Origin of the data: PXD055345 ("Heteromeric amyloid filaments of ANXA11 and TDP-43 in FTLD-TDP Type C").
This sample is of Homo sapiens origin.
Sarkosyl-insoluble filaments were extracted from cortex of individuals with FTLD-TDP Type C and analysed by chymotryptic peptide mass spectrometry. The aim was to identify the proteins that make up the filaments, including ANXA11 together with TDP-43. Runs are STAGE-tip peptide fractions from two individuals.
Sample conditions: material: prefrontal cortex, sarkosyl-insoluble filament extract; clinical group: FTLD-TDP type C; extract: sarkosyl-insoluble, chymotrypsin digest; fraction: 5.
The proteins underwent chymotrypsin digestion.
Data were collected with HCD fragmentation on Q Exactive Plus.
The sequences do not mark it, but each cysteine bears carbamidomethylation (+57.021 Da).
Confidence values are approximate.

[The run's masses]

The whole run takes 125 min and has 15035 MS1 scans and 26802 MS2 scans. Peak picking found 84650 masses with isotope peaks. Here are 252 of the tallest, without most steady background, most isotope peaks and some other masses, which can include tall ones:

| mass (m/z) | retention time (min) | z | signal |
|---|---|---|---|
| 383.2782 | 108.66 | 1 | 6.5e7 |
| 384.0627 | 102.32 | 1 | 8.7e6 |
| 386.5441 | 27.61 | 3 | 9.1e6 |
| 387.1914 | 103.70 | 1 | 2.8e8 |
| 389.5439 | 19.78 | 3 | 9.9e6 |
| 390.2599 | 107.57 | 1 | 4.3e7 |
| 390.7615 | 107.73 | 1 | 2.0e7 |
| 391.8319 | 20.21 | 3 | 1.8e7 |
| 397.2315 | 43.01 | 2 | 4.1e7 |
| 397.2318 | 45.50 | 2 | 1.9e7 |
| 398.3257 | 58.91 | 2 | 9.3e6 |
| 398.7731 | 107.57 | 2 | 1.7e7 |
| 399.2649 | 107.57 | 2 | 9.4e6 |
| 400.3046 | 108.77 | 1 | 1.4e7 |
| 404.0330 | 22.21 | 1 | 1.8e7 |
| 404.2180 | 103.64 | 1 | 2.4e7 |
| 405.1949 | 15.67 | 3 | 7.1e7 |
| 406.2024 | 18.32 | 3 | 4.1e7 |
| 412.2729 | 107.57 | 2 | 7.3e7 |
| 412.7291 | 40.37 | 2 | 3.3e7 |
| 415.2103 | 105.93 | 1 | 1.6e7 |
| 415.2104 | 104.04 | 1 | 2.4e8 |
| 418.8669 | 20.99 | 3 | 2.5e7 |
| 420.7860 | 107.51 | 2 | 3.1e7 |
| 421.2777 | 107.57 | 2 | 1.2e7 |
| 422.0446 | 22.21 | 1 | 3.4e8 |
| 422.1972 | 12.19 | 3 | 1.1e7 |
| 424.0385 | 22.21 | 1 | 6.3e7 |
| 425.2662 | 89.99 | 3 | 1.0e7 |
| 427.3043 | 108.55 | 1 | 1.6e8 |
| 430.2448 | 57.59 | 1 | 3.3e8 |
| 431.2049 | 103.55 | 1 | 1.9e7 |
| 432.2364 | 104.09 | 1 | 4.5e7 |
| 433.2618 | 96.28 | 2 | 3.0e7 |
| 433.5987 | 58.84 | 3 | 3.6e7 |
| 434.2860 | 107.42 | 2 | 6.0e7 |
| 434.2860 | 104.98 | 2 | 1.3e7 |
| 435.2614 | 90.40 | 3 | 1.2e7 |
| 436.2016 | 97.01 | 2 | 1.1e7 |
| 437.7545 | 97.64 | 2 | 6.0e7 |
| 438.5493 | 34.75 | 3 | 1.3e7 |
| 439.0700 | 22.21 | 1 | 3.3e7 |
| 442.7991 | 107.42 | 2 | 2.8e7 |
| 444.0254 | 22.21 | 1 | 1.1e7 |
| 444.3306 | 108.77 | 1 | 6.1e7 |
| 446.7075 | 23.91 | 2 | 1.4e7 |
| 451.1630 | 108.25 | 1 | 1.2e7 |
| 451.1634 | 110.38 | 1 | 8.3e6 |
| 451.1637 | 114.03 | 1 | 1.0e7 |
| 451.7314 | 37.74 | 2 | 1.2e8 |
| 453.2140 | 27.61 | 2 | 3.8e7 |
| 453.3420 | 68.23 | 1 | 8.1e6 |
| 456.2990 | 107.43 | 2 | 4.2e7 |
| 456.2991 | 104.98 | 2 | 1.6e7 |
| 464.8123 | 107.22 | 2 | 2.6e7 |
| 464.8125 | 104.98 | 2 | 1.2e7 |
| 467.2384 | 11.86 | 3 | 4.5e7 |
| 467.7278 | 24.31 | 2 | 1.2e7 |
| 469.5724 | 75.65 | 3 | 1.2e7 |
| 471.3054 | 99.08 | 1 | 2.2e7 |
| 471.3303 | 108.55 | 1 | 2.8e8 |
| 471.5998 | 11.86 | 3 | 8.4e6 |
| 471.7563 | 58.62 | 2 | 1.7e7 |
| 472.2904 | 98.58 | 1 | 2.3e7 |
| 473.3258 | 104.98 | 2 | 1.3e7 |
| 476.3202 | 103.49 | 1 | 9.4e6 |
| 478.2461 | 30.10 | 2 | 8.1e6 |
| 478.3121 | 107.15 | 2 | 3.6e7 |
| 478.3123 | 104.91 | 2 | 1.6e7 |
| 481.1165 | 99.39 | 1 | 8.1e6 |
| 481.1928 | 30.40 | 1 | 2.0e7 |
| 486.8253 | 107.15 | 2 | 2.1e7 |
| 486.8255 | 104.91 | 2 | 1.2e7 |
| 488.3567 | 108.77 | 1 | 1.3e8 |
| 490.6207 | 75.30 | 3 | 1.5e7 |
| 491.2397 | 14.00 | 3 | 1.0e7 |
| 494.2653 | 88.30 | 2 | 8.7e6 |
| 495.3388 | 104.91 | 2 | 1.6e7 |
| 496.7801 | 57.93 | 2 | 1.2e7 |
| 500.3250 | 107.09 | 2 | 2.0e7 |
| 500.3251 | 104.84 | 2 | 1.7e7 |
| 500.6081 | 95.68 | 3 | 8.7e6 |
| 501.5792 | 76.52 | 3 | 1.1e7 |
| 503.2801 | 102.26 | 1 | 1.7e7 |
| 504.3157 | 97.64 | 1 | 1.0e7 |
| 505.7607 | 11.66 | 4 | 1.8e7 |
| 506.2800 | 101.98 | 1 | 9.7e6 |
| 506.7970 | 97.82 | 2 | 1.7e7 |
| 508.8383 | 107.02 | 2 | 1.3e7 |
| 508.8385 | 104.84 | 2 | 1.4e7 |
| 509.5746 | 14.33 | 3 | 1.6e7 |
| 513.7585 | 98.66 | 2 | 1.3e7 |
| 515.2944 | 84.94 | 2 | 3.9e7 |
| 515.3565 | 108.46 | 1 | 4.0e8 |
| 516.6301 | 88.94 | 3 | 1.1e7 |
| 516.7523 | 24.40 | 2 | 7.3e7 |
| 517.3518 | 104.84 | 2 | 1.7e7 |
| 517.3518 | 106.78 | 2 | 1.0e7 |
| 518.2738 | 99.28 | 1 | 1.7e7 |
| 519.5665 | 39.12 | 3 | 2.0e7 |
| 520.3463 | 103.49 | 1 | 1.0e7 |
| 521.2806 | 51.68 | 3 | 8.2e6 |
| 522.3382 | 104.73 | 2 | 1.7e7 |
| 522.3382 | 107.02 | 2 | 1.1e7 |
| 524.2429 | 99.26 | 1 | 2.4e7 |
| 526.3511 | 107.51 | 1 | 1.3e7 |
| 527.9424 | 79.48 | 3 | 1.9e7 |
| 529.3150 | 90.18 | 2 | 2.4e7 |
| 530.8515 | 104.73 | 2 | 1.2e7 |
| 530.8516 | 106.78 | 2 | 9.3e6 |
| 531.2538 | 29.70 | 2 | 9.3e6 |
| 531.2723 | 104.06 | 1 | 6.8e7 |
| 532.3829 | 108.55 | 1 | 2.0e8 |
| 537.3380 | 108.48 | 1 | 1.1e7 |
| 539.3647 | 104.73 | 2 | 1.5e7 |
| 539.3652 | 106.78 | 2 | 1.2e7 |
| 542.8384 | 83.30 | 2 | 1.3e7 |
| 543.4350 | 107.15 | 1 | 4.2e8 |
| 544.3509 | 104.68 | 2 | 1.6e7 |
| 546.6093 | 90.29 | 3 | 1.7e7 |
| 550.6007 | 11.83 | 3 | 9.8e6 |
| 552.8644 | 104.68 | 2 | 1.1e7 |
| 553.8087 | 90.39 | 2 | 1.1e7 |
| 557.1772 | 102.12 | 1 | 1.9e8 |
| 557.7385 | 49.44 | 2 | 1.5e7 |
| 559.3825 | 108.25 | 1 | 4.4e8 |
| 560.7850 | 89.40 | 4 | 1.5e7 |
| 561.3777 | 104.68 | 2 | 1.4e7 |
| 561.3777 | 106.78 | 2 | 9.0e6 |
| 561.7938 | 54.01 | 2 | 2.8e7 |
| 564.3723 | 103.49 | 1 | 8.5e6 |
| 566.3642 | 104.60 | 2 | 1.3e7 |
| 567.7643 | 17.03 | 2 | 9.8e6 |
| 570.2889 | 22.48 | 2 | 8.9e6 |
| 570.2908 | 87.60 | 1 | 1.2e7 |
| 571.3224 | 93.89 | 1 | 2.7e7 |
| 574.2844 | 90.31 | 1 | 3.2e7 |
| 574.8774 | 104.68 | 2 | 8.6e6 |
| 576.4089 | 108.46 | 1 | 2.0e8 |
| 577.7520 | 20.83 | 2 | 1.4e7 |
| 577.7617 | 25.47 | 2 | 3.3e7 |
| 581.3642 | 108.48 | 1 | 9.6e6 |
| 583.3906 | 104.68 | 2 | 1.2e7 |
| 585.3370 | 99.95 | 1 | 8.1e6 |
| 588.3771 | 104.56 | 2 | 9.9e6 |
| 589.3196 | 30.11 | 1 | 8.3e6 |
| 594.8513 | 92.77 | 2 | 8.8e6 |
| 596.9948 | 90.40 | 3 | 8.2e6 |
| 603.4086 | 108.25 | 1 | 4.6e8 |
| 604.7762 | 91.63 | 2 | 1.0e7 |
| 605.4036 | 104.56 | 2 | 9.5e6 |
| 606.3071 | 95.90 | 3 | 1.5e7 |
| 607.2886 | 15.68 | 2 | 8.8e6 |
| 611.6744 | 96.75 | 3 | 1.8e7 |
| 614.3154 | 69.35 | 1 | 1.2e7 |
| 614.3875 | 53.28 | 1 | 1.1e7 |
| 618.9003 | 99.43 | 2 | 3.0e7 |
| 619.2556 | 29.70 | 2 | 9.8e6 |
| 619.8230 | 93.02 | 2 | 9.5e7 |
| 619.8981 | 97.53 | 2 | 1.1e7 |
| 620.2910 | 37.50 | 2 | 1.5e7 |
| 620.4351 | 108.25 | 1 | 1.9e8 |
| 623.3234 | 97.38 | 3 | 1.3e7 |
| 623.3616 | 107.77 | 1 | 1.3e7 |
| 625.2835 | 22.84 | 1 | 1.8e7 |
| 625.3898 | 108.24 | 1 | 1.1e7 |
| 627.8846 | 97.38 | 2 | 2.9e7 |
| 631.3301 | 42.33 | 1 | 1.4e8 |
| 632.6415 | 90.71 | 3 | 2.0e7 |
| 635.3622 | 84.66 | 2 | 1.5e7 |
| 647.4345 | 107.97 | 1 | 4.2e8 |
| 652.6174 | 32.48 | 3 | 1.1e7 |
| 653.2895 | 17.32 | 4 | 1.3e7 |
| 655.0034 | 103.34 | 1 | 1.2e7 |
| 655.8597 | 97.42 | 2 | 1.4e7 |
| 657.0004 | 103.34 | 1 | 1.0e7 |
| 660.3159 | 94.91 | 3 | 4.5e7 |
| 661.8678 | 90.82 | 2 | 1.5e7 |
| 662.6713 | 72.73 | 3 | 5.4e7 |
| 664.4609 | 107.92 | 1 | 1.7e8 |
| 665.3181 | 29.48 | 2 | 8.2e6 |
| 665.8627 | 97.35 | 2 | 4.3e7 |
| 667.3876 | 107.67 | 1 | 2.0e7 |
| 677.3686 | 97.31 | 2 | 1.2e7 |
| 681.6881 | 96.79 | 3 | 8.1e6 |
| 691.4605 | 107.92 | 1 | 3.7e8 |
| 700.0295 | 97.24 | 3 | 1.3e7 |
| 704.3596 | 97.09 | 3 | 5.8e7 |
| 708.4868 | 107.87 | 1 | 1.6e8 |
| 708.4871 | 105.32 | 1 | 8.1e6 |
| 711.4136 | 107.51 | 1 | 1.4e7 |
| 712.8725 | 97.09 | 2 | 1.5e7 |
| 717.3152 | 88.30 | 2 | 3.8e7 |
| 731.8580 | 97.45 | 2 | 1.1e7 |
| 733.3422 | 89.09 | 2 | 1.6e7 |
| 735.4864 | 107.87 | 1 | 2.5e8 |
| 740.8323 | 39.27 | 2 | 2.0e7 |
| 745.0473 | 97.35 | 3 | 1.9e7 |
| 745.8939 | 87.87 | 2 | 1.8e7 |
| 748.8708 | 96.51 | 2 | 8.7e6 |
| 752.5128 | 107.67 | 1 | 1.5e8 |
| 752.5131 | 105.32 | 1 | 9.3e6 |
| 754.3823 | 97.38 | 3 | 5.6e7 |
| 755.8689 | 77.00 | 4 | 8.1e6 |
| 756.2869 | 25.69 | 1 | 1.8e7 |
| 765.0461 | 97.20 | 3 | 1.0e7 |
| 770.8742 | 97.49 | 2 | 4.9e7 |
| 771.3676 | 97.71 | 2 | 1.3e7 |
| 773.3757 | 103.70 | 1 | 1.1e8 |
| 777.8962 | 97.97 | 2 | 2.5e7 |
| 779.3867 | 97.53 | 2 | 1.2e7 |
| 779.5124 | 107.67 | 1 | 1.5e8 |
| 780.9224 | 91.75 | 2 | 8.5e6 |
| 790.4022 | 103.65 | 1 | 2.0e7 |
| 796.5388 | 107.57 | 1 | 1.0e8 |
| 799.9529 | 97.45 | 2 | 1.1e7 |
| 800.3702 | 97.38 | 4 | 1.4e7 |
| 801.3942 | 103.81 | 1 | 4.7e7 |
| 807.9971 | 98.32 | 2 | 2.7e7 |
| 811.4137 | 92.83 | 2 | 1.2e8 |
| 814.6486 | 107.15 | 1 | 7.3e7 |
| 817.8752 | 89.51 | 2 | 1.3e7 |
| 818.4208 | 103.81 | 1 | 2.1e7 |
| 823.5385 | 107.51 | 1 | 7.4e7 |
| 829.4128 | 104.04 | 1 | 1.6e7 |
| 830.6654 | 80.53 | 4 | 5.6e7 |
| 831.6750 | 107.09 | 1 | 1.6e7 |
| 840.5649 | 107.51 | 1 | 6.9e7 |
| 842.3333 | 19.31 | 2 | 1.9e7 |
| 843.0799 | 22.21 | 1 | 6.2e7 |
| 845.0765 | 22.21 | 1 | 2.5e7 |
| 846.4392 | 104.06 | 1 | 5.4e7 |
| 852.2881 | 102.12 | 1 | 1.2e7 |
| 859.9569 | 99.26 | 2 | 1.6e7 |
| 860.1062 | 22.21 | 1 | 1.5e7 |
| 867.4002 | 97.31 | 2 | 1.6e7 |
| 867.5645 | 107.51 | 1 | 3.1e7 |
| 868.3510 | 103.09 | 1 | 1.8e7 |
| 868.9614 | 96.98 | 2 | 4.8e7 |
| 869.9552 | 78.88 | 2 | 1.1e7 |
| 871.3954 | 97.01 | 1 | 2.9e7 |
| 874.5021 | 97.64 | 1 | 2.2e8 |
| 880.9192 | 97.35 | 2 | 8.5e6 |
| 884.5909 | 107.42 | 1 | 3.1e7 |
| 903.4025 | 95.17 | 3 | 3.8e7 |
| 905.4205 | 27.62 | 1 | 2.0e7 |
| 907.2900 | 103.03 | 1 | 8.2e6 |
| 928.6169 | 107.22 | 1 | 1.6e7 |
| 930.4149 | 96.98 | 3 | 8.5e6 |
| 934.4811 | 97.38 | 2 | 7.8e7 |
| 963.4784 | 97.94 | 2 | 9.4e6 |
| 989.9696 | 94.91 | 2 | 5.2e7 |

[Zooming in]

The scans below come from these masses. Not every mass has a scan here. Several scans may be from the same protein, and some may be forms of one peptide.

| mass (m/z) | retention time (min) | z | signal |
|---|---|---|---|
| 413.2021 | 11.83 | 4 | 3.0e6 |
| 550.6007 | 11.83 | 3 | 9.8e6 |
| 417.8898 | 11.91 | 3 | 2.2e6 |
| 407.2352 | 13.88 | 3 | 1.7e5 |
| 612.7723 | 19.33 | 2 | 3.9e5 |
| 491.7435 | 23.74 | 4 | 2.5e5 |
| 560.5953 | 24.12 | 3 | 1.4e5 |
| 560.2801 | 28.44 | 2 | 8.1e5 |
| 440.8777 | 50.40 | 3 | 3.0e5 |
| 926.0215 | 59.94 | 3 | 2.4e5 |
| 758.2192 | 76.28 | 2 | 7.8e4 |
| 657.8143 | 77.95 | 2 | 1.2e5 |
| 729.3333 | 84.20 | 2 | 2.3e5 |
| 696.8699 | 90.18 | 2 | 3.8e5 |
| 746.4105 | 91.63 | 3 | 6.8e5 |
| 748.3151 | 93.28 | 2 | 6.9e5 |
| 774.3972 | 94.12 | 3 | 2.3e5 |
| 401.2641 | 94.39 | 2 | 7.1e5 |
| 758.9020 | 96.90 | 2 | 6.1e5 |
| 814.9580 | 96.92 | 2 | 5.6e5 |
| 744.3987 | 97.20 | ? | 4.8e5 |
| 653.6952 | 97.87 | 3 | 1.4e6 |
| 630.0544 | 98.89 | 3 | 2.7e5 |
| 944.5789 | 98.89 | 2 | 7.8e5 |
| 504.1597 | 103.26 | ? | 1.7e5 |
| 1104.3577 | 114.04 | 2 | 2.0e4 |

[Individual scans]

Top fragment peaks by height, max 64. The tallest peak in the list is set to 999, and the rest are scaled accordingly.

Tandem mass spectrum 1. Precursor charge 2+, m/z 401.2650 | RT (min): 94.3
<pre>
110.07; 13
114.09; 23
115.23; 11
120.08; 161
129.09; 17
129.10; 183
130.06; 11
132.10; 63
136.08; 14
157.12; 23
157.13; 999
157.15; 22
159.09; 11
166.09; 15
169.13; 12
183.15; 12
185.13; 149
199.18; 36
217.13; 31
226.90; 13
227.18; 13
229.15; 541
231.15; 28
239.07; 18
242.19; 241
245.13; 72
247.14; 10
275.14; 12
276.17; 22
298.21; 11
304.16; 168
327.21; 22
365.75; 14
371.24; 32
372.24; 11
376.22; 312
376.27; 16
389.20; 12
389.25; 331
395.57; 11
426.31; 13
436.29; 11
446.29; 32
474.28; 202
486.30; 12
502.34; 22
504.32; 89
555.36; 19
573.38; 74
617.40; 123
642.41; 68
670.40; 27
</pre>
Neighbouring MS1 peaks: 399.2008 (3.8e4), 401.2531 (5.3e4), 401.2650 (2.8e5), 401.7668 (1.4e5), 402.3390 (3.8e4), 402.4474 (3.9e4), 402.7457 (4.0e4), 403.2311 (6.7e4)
What each peak is:
132.10 y1 +L
229.15 y2 +P
376.22 y3 +F
504.32 y4 +K
617.40 y5 +I
365.75 y6 2+ +I
185.13 b2 +AI
298.21 b3 +I
426.31 b4 +K
573.38 b5 +F
114.09 y1-H2O
486.30 y4-H2O
555.36 b5-H2O
157.13 a2
199.18 internal II-CO
217.13 internal FP-CO
227.18 internal II
242.19 internal IK
245.13 internal FP
276.17 internal KF
389.25 internal IKF
502.34 internal IIKF
120.08 Imm-F
Suggested sequence: AIIKFPL
Confidence: secure

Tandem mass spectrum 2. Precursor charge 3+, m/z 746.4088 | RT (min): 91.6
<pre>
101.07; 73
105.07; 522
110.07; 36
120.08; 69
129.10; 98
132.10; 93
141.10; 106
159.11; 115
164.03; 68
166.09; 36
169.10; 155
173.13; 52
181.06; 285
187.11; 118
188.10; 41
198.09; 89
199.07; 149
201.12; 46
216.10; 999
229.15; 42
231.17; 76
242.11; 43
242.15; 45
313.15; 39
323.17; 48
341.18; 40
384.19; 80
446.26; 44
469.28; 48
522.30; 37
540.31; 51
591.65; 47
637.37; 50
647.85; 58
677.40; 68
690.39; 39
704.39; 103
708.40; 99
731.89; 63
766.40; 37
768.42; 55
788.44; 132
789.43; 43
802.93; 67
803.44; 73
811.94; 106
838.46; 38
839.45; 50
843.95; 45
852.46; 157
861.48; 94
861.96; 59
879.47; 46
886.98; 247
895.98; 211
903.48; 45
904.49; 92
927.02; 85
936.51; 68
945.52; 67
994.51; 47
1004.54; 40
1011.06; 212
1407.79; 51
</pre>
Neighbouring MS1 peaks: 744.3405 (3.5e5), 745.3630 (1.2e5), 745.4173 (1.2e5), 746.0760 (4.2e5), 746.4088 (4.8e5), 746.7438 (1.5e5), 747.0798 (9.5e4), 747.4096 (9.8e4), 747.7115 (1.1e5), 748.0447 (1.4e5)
What each peak is: none
Suggested sequence: no confident match

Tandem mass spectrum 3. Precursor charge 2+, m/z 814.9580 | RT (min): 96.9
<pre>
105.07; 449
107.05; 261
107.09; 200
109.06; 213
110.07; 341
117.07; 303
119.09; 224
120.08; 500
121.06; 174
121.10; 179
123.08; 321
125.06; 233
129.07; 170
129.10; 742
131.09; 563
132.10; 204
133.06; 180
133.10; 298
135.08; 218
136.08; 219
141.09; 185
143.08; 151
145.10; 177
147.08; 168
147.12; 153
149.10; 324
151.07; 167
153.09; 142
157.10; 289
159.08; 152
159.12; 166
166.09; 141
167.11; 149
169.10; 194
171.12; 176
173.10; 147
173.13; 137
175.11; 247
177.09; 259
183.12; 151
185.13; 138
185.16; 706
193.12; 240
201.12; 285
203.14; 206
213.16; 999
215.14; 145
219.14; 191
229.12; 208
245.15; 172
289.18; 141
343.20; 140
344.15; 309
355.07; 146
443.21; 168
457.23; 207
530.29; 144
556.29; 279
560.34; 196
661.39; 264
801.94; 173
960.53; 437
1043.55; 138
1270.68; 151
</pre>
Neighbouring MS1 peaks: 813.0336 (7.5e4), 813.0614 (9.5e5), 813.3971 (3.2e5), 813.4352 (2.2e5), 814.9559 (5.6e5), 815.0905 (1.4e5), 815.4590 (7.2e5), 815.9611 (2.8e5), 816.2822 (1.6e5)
What each peak is:
132.10 y1 +L
203.14 y2 +A
560.34 y6
661.39 y7 +T
960.53 y10 +GEI
213.16 b2 +VL
556.29 b5 +IDD
185.16 a2
344.15 internal IDD
457.23 internal LIDD
Suggested sequence: VLIDDIGEITKGTAAL
Confidence: probable

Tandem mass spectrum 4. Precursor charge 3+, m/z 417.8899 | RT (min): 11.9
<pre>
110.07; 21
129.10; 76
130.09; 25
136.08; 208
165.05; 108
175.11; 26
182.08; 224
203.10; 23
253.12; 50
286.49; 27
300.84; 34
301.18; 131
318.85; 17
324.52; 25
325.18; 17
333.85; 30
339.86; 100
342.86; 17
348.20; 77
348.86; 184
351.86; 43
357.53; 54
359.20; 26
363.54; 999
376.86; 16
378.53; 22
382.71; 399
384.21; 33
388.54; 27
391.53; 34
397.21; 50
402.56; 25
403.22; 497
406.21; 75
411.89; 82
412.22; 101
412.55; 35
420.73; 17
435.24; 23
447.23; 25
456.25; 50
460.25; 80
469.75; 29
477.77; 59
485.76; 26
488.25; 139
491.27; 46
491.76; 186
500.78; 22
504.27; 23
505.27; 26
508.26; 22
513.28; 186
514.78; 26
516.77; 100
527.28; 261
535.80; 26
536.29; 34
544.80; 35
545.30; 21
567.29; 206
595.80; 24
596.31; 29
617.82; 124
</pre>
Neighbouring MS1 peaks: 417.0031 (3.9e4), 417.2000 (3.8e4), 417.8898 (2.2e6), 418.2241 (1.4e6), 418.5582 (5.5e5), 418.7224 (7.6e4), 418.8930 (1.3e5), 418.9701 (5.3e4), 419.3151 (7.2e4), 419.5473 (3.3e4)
What each peak is:
182.08 y1 +Y
253.12 y2 +A
382.71 y7 2+
447.23 y8 2+ +E
384.21 y10 3+ +TR
203.10 b2 +TT
359.20 b3 +R
488.25 b4 +E
535.80 b10 2+
516.77 y9-NH3 2+
567.29 y10-NH3 2+
420.73 b7-NH3 2+
456.25 b8-NH3 2+
491.27 b9-H2O 2+
491.76 b9-NH3 2+
527.28 b10-NH3 2+
175.11 a2
460.25 a4
411.89 p-H2O 3+
412.22 p-NH3 3+
136.08 Imm-Y
Suggested sequence: TTREGRRAAAY
Confidence: secure

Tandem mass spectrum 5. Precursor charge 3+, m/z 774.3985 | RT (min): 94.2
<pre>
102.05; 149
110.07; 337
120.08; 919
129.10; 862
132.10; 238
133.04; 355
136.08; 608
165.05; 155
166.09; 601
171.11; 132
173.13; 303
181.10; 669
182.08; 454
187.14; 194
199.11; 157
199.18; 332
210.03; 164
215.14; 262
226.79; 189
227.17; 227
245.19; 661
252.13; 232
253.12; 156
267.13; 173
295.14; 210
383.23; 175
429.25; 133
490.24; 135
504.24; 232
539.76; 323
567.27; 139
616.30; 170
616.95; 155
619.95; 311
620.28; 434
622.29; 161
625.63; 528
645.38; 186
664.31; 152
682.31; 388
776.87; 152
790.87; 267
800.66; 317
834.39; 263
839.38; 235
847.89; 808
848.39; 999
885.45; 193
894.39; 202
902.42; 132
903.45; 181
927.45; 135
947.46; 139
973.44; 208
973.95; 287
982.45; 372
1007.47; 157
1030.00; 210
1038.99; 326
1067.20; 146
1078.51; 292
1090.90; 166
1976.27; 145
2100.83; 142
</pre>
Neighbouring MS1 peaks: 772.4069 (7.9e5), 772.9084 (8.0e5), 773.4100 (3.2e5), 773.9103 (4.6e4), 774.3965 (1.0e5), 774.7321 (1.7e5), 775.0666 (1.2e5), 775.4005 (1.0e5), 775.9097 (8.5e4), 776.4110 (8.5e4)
What each peak is:
132.10 y1 +L
245.19 y2 +L
682.31 b7
894.39 b9 +PD
1007.47 b10 +I
504.24 b10 2+
1078.51 b11 +A
539.76 b11 2+
790.87 b16 2+
847.89 b17 2+ +N
982.45 b20 2+ +PTA
1038.99 b21 2+ +L
227.17 y2-H2O
664.31 b7-H2O
839.38 b17-NH3 2+
973.44 b20-H2O 2+
973.95 b20-NH3 2+
1030.00 b21-H2O 2+
102.05 a1
383.23 internal PTAL
110.07 Imm-H
848.39 b17 2+ 13C
Suggested sequence: ESVHGTAPDIAGKDMANPTALLL
Confidence: probable

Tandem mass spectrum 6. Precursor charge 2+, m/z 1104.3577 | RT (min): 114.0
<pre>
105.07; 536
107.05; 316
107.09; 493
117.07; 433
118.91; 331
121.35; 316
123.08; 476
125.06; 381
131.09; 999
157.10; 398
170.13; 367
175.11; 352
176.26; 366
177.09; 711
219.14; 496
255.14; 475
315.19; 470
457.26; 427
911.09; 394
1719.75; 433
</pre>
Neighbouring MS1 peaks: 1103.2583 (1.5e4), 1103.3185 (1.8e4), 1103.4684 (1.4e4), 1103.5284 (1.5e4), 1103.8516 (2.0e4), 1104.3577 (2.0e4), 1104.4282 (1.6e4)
What each peak is: none
Suggested sequence: no peptide assigned

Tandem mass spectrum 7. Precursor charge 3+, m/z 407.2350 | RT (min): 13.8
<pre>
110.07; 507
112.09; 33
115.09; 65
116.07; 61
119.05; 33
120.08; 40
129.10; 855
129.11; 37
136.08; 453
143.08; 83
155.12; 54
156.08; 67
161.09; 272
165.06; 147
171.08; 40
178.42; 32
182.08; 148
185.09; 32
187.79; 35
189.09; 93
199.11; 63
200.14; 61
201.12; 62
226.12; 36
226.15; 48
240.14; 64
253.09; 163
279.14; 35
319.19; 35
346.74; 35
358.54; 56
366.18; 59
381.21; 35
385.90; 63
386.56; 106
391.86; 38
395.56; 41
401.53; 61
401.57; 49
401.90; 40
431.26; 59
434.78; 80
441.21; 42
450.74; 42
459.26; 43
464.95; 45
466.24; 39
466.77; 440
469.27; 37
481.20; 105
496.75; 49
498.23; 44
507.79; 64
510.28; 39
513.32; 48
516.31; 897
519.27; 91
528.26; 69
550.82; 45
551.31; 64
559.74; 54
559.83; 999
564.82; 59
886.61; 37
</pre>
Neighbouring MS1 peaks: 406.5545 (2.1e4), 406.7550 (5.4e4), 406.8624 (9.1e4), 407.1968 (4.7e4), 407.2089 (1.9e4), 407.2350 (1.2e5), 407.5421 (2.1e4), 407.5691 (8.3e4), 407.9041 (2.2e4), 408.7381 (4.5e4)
What each peak is:
182.08 y1 +Y
279.14 y2 +P
431.26 y7 2+
466.77 y8 2+ +A
516.31 y9 2+ +V
559.83 y10 2+ +S
189.09 b2 +TS
507.79 y9-NH3 2+
550.82 y10-H2O 2+
551.31 y10-NH3 2+
171.08 b2-H2O
161.09 a2
115.09 internal AA-CO
143.08 internal AA
112.09 Imm-R-NH3
129.11 Imm-R
136.08 Imm-Y
Suggested sequence: TSVAARKRAPY
Confidence: secure

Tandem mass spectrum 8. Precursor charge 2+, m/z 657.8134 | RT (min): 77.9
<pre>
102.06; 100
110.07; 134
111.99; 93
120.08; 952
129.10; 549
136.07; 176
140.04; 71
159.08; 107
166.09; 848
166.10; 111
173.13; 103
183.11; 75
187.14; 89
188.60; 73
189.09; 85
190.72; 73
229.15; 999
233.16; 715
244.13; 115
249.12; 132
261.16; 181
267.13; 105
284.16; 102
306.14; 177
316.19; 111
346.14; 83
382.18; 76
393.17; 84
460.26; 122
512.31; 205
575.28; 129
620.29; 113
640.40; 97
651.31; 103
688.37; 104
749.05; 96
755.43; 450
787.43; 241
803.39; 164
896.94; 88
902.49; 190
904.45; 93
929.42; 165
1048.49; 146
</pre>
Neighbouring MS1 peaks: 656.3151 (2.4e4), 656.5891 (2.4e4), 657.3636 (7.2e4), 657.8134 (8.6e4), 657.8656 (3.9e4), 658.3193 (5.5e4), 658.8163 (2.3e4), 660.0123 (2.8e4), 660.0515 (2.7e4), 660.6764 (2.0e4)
What each peak is:
166.09 y1 +F
267.13 y2 +T
460.26 b4
575.28 b5 +D
688.37 b6 +I
803.39 b7 +D
1048.49 b10 +TSG
249.12 y2-H2O
306.14 y3-H2O
393.17 y4-H2O
346.14 internal VMD
120.08 Imm-F
Suggested sequence: KTVMDIDTSGTF
Confidence: secure

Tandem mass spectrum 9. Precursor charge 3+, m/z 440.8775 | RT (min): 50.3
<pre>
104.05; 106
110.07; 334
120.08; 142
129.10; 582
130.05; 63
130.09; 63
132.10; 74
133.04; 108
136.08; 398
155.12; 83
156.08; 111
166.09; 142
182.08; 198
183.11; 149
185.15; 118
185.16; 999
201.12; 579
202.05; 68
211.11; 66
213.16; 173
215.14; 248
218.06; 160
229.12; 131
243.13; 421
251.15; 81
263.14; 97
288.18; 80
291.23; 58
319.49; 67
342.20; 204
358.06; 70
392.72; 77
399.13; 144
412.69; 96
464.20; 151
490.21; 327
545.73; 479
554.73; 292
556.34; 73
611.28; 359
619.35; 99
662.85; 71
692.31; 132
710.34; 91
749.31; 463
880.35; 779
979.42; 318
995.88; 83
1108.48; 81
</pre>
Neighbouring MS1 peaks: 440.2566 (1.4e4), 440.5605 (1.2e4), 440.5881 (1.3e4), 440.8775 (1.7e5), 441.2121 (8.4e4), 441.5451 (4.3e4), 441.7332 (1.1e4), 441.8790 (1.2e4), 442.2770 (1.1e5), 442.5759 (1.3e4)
What each peak is:
182.08 y1 +Y
399.13 y3 +CG
749.31 y6 +GRH
880.35 y7 +M
979.42 y8 +V
490.21 y8 2+
554.73 y9 2+ +E
611.28 y10 2+ +L
213.16 b2 +VL
342.20 b3 +E
545.73 y9-H2O 2+
185.16 a2
201.12 internal EV-CO
211.11 internal EV-H2O
215.14 internal LE-CO
218.06 internal CG
229.12 internal EV
243.13 internal LE
104.05 Imm-M
110.07 Imm-H
133.04 Imm-C(cam)
136.08 Imm-Y
Suggested sequence: VLEVMGRHCGY
Confidence: secure

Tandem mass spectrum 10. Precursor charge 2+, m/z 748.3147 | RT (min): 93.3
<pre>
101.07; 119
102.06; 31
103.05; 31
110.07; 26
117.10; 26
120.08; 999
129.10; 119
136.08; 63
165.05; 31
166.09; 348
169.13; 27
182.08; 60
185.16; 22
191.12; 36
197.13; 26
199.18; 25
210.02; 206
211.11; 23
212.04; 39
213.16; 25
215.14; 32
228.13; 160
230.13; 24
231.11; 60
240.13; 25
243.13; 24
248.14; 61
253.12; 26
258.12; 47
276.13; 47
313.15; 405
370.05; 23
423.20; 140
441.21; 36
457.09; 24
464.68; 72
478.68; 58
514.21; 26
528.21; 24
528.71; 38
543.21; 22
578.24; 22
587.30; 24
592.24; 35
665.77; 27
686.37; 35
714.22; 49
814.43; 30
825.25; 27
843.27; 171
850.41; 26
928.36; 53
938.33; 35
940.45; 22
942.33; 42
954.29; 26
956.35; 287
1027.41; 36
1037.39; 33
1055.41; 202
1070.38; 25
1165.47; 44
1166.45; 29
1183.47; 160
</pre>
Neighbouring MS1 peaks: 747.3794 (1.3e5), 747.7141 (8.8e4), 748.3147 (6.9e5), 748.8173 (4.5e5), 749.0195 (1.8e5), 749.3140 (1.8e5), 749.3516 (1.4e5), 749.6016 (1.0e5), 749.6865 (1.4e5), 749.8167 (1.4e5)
What each peak is: none
Suggested sequence: unassigned

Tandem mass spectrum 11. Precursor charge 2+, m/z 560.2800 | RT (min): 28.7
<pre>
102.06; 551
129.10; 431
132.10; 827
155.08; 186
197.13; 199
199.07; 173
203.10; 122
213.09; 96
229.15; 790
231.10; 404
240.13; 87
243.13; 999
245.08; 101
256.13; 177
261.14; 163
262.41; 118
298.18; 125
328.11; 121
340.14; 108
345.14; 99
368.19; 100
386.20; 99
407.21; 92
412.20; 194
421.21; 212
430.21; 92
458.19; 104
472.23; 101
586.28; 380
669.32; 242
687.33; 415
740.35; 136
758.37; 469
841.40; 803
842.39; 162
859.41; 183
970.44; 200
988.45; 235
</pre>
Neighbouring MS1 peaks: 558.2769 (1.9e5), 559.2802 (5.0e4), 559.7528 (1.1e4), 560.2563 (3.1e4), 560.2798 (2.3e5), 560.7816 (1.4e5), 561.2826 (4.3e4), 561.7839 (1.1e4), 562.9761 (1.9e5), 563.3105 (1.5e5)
What each peak is:
132.10 y1 +L
261.14 y2 +E
386.20 b3 +KQE
586.28 b5 +EA
687.33 b6 +T
758.37 b7 +A
859.41 b8 +T
430.21 b8 2+
988.45 b9 +E
243.13 y2-H2O
240.13 b2-NH3
368.19 b3-H2O
669.32 b6-H2O
740.35 b7-H2O
841.40 b8-H2O
842.39 b8-NH3
421.21 b8-H2O 2+
970.44 b9-H2O
203.10 internal TE-CO
213.09 internal TE-H2O
231.10 internal TE
458.19 internal QEEA
102.06 Imm-E
Suggested sequence: KQEEATATEL
Confidence: secure

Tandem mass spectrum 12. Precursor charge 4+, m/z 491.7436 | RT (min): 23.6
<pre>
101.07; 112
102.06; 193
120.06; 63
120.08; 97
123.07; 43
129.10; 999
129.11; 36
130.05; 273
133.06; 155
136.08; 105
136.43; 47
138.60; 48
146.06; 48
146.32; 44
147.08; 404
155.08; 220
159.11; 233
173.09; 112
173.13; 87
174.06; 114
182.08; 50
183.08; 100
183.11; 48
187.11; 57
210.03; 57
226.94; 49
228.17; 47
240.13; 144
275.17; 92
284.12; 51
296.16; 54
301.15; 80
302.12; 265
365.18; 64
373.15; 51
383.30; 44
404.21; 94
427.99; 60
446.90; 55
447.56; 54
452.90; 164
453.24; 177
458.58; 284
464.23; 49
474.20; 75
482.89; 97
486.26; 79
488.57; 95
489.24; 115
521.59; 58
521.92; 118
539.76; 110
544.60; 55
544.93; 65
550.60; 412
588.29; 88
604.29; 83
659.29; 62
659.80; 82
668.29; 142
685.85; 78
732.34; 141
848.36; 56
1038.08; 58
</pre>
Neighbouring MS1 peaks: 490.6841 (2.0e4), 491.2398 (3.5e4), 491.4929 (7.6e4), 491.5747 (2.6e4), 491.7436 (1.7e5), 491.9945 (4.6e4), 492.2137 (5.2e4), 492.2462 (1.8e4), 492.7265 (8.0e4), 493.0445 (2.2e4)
What each peak is:
147.08 y1 +Q
275.17 y2 +K
404.21 y3 +E
604.29 y5 +AE
848.36 y7 +ED
668.29 y11 2+
732.34 y12 2+ +K
488.57 y12 3+
521.59 y13 3+ +V
550.60 y14 3+ +S
588.29 y15 3+ +L
130.05 y1-NH3
659.29 y11-H2O 2+
183.08 b2-H2O
296.16 b3-H2O
102.06 a1
173.09 a2
101.07 Imm-Q
521.92 y13 3+ 13C
Suggested sequence: EALSVKEETKEDAEEKQ selected as M+1
Confidence: secure

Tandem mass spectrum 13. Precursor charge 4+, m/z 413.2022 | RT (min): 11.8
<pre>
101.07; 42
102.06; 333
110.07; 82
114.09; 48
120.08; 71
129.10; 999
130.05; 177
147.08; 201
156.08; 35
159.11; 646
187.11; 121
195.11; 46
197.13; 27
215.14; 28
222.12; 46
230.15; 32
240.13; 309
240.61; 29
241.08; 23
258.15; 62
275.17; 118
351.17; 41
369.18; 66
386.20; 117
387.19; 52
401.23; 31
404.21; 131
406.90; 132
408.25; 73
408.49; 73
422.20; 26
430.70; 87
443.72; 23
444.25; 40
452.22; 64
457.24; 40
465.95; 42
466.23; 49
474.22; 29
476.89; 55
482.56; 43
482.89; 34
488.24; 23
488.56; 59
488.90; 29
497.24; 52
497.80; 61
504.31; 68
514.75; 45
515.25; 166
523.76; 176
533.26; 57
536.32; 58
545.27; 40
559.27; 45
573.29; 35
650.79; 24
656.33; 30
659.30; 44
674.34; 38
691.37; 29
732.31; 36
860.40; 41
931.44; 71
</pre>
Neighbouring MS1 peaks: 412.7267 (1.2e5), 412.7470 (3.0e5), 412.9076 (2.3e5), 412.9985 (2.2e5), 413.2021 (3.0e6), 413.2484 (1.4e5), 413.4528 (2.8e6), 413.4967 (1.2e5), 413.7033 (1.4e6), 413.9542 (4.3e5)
What each peak is:
147.08 y1 +Q
275.17 y2 +K
404.21 y3 +E
533.26 y4 +E
488.56 y12 3+
187.11 b2 +SV
573.29 b5 +KEE
674.34 b6 +T
523.76 b9 2+ +KED
559.27 b10 2+ +A
130.05 y1-NH3
258.15 y2-NH3
386.20 y3-H2O
387.19 y3-NH3
515.25 y4-H2O
659.30 y11-H2O 2+
457.24 b8-H2O 2+
514.75 b9-H2O 2+
159.11 a2
230.15 internal TK
474.22 internal TKED
488.24 internal KEET
101.07 Imm-Q
102.06 Imm-E
Suggested sequence: SVKEETKEDAEEKQ
Confidence: secure

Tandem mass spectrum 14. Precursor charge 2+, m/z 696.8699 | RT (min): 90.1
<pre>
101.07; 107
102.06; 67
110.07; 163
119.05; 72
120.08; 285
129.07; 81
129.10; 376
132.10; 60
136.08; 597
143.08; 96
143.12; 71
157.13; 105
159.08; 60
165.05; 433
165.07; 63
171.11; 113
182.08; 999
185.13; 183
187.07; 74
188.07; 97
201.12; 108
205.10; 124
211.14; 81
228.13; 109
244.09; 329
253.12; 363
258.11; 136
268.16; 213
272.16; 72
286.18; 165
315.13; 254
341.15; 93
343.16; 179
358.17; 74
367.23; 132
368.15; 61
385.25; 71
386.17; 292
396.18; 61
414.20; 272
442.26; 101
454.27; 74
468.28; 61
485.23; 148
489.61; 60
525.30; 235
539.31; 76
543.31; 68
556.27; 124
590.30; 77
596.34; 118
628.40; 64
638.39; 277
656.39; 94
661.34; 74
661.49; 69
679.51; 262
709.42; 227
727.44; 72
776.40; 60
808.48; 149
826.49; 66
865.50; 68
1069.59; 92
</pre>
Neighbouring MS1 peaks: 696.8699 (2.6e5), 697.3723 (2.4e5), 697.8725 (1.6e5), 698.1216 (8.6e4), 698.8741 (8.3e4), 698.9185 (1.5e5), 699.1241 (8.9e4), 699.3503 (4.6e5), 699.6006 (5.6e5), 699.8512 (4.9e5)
What each peak is:
182.08 y1 +Y
253.12 y2 +A
185.13 b2 +LA
286.18 b3 +T
385.25 b4 +V
543.31 b6 +TG
656.39 b7 +I
727.44 b8 +A
826.49 b9 +V
1069.59 b12 +GAD
268.16 b3-H2O
367.23 b4-H2O
468.28 b5-H2O
525.30 b6-H2O
638.39 b7-H2O
709.42 b8-H2O
808.48 b9-H2O
865.50 b10-H2O
157.13 a2
101.07 internal GA-CO
129.07 internal GA
143.08 internal AA
143.12 internal GI-CO
159.08 internal TG
171.11 internal GI
187.07 internal AD
201.12 internal TV
228.13 internal AVG
244.09 internal GAD
258.11 internal ADA
272.16 internal ATV
315.13 internal GADA
343.16 internal VGAD
136.08 Imm-Y
Suggested sequence: LATVTGIAVGADAAY
Confidence: secure

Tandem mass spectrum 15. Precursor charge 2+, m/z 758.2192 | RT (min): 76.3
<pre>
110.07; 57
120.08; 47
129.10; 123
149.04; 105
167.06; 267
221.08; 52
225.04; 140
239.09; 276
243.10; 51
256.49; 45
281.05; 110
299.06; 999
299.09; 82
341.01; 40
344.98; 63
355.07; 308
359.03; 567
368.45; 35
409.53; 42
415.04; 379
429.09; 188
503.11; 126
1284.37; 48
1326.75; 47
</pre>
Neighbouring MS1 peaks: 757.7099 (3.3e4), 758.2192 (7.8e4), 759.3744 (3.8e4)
What each peak is: none
Suggested sequence: unidentified

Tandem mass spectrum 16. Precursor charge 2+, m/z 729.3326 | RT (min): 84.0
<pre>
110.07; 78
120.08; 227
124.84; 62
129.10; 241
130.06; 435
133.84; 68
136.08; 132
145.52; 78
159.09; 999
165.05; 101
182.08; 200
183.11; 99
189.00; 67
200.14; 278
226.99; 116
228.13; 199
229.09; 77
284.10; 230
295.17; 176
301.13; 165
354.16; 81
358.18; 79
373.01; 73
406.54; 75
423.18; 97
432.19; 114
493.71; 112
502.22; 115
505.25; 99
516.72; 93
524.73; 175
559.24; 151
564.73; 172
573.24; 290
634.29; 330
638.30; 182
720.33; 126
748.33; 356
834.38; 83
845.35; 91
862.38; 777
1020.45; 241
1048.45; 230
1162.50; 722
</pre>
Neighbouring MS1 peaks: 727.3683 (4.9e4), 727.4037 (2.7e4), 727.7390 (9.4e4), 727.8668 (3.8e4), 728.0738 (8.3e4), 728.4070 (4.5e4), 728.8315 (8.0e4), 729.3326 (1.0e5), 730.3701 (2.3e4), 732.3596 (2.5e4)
What each peak is:
182.08 y1 +Y
295.17 y2 +I
358.18 b4
505.25 b5 +F
634.29 b6 +E
748.33 b7 +N
862.38 b8 +N
1048.45 b9 +W
524.73 b9 2+
1162.50 b10 +N
638.30 b11 2+ +I
845.35 b8-NH3
423.18 b8-NH3 2+
573.24 b10-NH3 2+
720.33 p-NH3 2+
200.14 internal NI-CO
228.13 internal NI
229.09 internal NN
301.13 internal NW
120.08 Imm-F
136.08 Imm-Y
159.09 Imm-W
Suggested sequence: RGGSFENNWNIY selected as M+1
Confidence: secure

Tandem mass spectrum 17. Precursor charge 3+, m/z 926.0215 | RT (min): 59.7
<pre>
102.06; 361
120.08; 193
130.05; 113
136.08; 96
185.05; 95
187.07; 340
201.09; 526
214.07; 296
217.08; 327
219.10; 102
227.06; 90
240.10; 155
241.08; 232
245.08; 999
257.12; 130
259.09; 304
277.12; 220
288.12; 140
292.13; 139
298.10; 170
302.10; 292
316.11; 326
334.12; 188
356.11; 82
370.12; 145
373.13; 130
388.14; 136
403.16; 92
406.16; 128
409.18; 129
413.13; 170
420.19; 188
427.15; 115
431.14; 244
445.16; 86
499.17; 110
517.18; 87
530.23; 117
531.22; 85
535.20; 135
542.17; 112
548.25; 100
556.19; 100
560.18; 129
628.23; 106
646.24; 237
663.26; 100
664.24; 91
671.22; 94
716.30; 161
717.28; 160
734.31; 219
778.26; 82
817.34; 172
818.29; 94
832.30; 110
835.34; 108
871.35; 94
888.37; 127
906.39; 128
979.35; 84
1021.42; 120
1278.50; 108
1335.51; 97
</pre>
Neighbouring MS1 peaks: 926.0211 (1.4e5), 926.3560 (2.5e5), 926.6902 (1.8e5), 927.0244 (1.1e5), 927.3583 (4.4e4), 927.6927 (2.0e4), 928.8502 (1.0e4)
What each peak is:
334.12 y3 +GEE
259.09 b2 +EE
388.14 b3 +E
517.18 b4 +E
130.05 y1-H2O
316.11 y3-H2O
431.14 y4-H2O
560.18 y5-NH3
241.08 b2-H2O
370.12 b3-H2O
499.17 b4-H2O
102.06 a1
302.10 internal DGE
373.13 internal EQD
120.08 Imm-F
Suggested sequence: EEEEMVAEESMASAGPEDFEQDGEE selected as M+2
Confidence: uncertain
Other candidates: NNELEVEESQEVSDHEDEEEEEE - outside chance
Another sequence also explains some of the peaks.

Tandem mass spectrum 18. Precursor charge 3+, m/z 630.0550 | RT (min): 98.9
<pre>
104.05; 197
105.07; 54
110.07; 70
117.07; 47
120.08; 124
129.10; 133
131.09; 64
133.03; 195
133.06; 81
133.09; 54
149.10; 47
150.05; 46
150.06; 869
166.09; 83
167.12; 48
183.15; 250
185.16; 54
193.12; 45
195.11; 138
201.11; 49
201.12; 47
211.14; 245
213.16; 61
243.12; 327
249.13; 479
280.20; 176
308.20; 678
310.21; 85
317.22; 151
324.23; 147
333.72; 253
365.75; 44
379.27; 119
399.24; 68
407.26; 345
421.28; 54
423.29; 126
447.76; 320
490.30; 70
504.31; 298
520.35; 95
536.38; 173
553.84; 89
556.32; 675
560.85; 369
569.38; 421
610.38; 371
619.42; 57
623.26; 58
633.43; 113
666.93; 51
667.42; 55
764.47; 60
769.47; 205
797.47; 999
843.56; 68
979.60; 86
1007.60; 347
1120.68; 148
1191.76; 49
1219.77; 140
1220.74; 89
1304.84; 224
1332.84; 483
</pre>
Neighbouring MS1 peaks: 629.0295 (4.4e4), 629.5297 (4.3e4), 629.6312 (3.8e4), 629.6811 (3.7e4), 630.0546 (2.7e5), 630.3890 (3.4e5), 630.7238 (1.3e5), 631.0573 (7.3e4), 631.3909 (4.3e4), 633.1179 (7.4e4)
What each peak is:
150.06 y1 +M
249.13 y2 +V
556.32 y5 +PPI
569.38 b5
333.72 b6 2+ +P
797.47 b7 +M
399.24 b7 2+
447.76 b8 2+ +P
1007.60 b9 +I
504.31 b9 2+
1120.68 b10 +L
560.85 b10 2+
1219.77 b11 +V
610.38 b11 2+
1332.84 b12 +L
666.93 b12 2+
769.47 a7
979.60 a9
1191.76 a11
1304.84 a12
167.12 internal PP-CO
183.15 internal LP-CO
185.16 internal VL-CO
195.11 internal PP
211.14 internal LP
213.16 internal VL
308.20 internal LPP
310.21 internal VLP
324.23 internal PIL
407.26 internal VLPP
421.28 internal LPPI
423.29 internal PILV
536.38 internal PILVL
633.43 internal PILVLP
104.05 Imm-M
667.42 b12 2+ 13C
Suggested sequence: TRVVLPMPILVLPPIVM
Confidence: secure

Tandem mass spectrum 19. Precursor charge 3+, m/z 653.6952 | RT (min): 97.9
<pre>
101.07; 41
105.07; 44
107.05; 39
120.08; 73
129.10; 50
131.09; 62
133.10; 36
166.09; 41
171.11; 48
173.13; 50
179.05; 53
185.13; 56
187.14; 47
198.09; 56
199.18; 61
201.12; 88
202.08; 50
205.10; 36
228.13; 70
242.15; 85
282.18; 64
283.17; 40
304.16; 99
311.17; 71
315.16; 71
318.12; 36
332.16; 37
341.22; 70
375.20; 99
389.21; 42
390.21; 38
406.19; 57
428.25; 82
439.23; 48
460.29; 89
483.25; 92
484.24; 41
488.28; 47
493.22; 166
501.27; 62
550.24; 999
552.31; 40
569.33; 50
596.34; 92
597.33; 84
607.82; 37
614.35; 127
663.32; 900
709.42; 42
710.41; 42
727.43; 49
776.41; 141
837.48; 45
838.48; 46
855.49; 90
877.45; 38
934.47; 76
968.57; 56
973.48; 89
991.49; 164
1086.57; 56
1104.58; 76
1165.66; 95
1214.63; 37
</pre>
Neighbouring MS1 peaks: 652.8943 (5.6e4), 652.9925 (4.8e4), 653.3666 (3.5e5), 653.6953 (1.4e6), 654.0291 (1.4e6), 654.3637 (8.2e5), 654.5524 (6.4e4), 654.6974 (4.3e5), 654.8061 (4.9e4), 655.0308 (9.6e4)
What each peak is:
179.05 y1 +C
406.19 y3 +AR
493.22 y4 +S
550.24 y5 +G
663.32 y6 +I
332.16 y6 2+
776.41 y7 +I
877.45 y8 +T
439.23 y8 2+
934.47 y9 +G
991.49 y10 +G
1104.58 y11 +L
201.12 b2 +LS
501.27 b5 +VSN
614.35 b6 +I
727.43 b7 +I
855.49 b8 +Q
968.57 b9 +L
318.12 y2-NH3
973.48 y10-H2O
1086.57 y11-H2O
1214.63 y12-H2O
607.82 y12-H2O 2+
282.18 b3-H2O
483.25 b5-H2O
484.24 b5-NH3
596.34 b6-H2O
597.33 b6-NH3
709.42 b7-H2O
710.41 b7-NH3
837.48 b8-H2O
1165.66 b12-H2O
173.13 a2
171.11 internal LG
202.08 internal SN
228.13 internal NI
242.15 internal IQ
315.16 internal SNI
341.22 internal NII
428.25 internal SNII
101.07 Imm-Q
838.48 b8-H2O 13C
Suggested sequence: LSVSNIIQLGGTIIGSARC
Confidence: secure

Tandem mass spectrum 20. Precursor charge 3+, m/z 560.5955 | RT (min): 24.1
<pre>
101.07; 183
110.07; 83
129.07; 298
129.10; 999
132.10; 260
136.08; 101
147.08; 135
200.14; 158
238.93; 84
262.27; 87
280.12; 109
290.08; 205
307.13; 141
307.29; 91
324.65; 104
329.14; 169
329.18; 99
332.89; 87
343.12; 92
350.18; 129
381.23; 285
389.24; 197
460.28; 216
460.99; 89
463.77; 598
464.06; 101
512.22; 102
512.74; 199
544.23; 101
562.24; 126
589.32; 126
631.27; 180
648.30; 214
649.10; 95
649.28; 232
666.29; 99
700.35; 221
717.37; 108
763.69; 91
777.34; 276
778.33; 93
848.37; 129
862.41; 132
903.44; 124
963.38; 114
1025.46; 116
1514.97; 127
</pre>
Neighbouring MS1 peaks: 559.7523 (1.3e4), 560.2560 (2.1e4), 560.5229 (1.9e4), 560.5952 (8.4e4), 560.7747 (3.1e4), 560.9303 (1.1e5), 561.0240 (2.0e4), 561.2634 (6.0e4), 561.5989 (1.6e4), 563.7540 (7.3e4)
What each peak is:
132.10 y1 +L
389.24 y3 +KE
460.28 y4 +A
589.32 y5 +E
717.37 y6 +Q
903.44 y8 +AD
562.24 b6
649.28 b7 +S
777.34 b8 +Q
848.37 b9 +A
963.38 b10 +D
700.35 y6-NH3
350.18 y6-H2O 2+
544.23 b6-H2O
631.27 b7-H2O
329.14 internal QEA
329.18 internal EAK
101.07 Imm-Q
Suggested sequence: KSGSDSSQADQEAKEL
Confidence: secure

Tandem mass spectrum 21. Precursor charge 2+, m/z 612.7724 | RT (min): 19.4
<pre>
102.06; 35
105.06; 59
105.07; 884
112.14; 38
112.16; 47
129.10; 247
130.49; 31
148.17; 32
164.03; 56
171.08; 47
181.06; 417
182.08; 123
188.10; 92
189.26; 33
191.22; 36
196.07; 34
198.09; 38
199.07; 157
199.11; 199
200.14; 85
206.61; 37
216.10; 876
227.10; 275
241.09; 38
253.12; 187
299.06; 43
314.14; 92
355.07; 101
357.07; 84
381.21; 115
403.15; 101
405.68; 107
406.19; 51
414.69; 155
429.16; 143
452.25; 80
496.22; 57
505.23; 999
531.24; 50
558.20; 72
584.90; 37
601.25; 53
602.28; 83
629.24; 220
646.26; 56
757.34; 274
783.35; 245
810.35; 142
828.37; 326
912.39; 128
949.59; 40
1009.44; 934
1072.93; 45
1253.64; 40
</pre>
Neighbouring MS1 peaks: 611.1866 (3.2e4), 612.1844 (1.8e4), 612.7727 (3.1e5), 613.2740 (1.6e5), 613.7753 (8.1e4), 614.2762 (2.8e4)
What each peak is:
182.08 y1 +Y
253.12 y2 +A
381.21 y3 +K
452.25 y4 +A
783.35 y7 +SDE
912.39 y8 +E
1009.44 y9 +P
505.23 y9 2+
216.10 b2 +SQ
496.22 y9-H2O 2+
198.09 b2-H2O
199.07 b2-NH3
188.10 a2
199.11 internal PE-CO
200.14 internal AK
227.10 internal PE
314.14 internal PES
403.15 internal SDEA
429.16 internal PESD
558.20 internal PESDE
629.24 internal PESDEA
102.06 Imm-E
Suggested sequence: SQPESDEAKAY
Confidence: secure

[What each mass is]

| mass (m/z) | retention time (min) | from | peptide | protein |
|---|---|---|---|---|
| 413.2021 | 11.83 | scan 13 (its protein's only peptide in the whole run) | SVKEETKEDAEEKQ | RANBP1 (rests on one peptide) |
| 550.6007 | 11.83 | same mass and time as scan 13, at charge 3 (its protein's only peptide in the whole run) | SVKEETKEDAEEKQ | RANBP1 (rests on one peptide) |
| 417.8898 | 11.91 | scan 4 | TTREGRRAAAY | PFKL |
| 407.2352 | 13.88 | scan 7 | TSVAARKRAPY | IARS2 |
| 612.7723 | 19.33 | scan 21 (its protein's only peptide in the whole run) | SQPESDEAKAY | NUBPL (rests on one peptide) |
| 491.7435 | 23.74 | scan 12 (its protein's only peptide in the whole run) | EALSVKEETKEDAEEKQ selected as M+1 | RANBP1 (rests on one peptide) |
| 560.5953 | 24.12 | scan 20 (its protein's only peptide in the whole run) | KSGSDSSQADQEAKEL | UBE2J1 (rests on one peptide) |
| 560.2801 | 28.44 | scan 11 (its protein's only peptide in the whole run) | KQEEATATEL | MKRN4P (or a close relative) (rests on one peptide) |
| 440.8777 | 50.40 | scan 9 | VLEVMGRHCGY | PFKL (or a close relative) |
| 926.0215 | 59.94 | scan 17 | EEEEMVAEESMASAGPEDFEQDGEE selected as M+2 (only a guess) | - |
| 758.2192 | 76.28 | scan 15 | unknown | - |
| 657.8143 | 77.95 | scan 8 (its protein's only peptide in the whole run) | KTVMDIDTSGTF | DECR2 (rests on one peptide) |
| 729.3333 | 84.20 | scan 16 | RGGSFENNWNIY selected as M+1 | PFKL |
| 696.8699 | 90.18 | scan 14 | LATVTGIAVGADAAY | PFKL |
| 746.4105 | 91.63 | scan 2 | unknown | - |
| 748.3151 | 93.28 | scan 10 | unknown | - |
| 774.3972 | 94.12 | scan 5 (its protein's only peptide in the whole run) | ESVHGTAPDIAGKDMANPTALLL | IDH3A (rests on one peptide) |
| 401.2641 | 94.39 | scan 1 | AIIKFPL | RPL23A |
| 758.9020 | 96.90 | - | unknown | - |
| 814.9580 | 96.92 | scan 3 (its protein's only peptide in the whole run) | VLIDDIGEITKGTAAL | PCLO (rests on one peptide) |
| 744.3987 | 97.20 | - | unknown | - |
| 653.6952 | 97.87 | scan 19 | LSVSNIIQLGGTIIGSARC | PFKL |
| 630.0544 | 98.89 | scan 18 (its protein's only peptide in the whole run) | TRVVLPMPILVLPPIVM | SFXN5 (rests on one peptide) |
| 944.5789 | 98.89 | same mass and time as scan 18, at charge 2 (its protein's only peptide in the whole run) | TRVVLPMPILVLPPIVM | SFXN5 (rests on one peptide) |
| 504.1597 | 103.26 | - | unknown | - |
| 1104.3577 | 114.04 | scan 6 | unknown | - |

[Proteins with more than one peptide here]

- Scans 4, 9, 14, 16 and 19: 5 peptides of ATP-dependent 6-phosphofructokinase, liver type (PFKL, P17858). These scans cover residues 71-89, 93-103, 204-214, 374-385 and 579-593 of its 780 residues. 1 of the peptides could also come from a close relative.
- Scans 12 and 13: 2 peptides of Ran-specific GTPase-activating protein (RANBP1, P43487). These scans cover residues 185-201 of its 201 residues.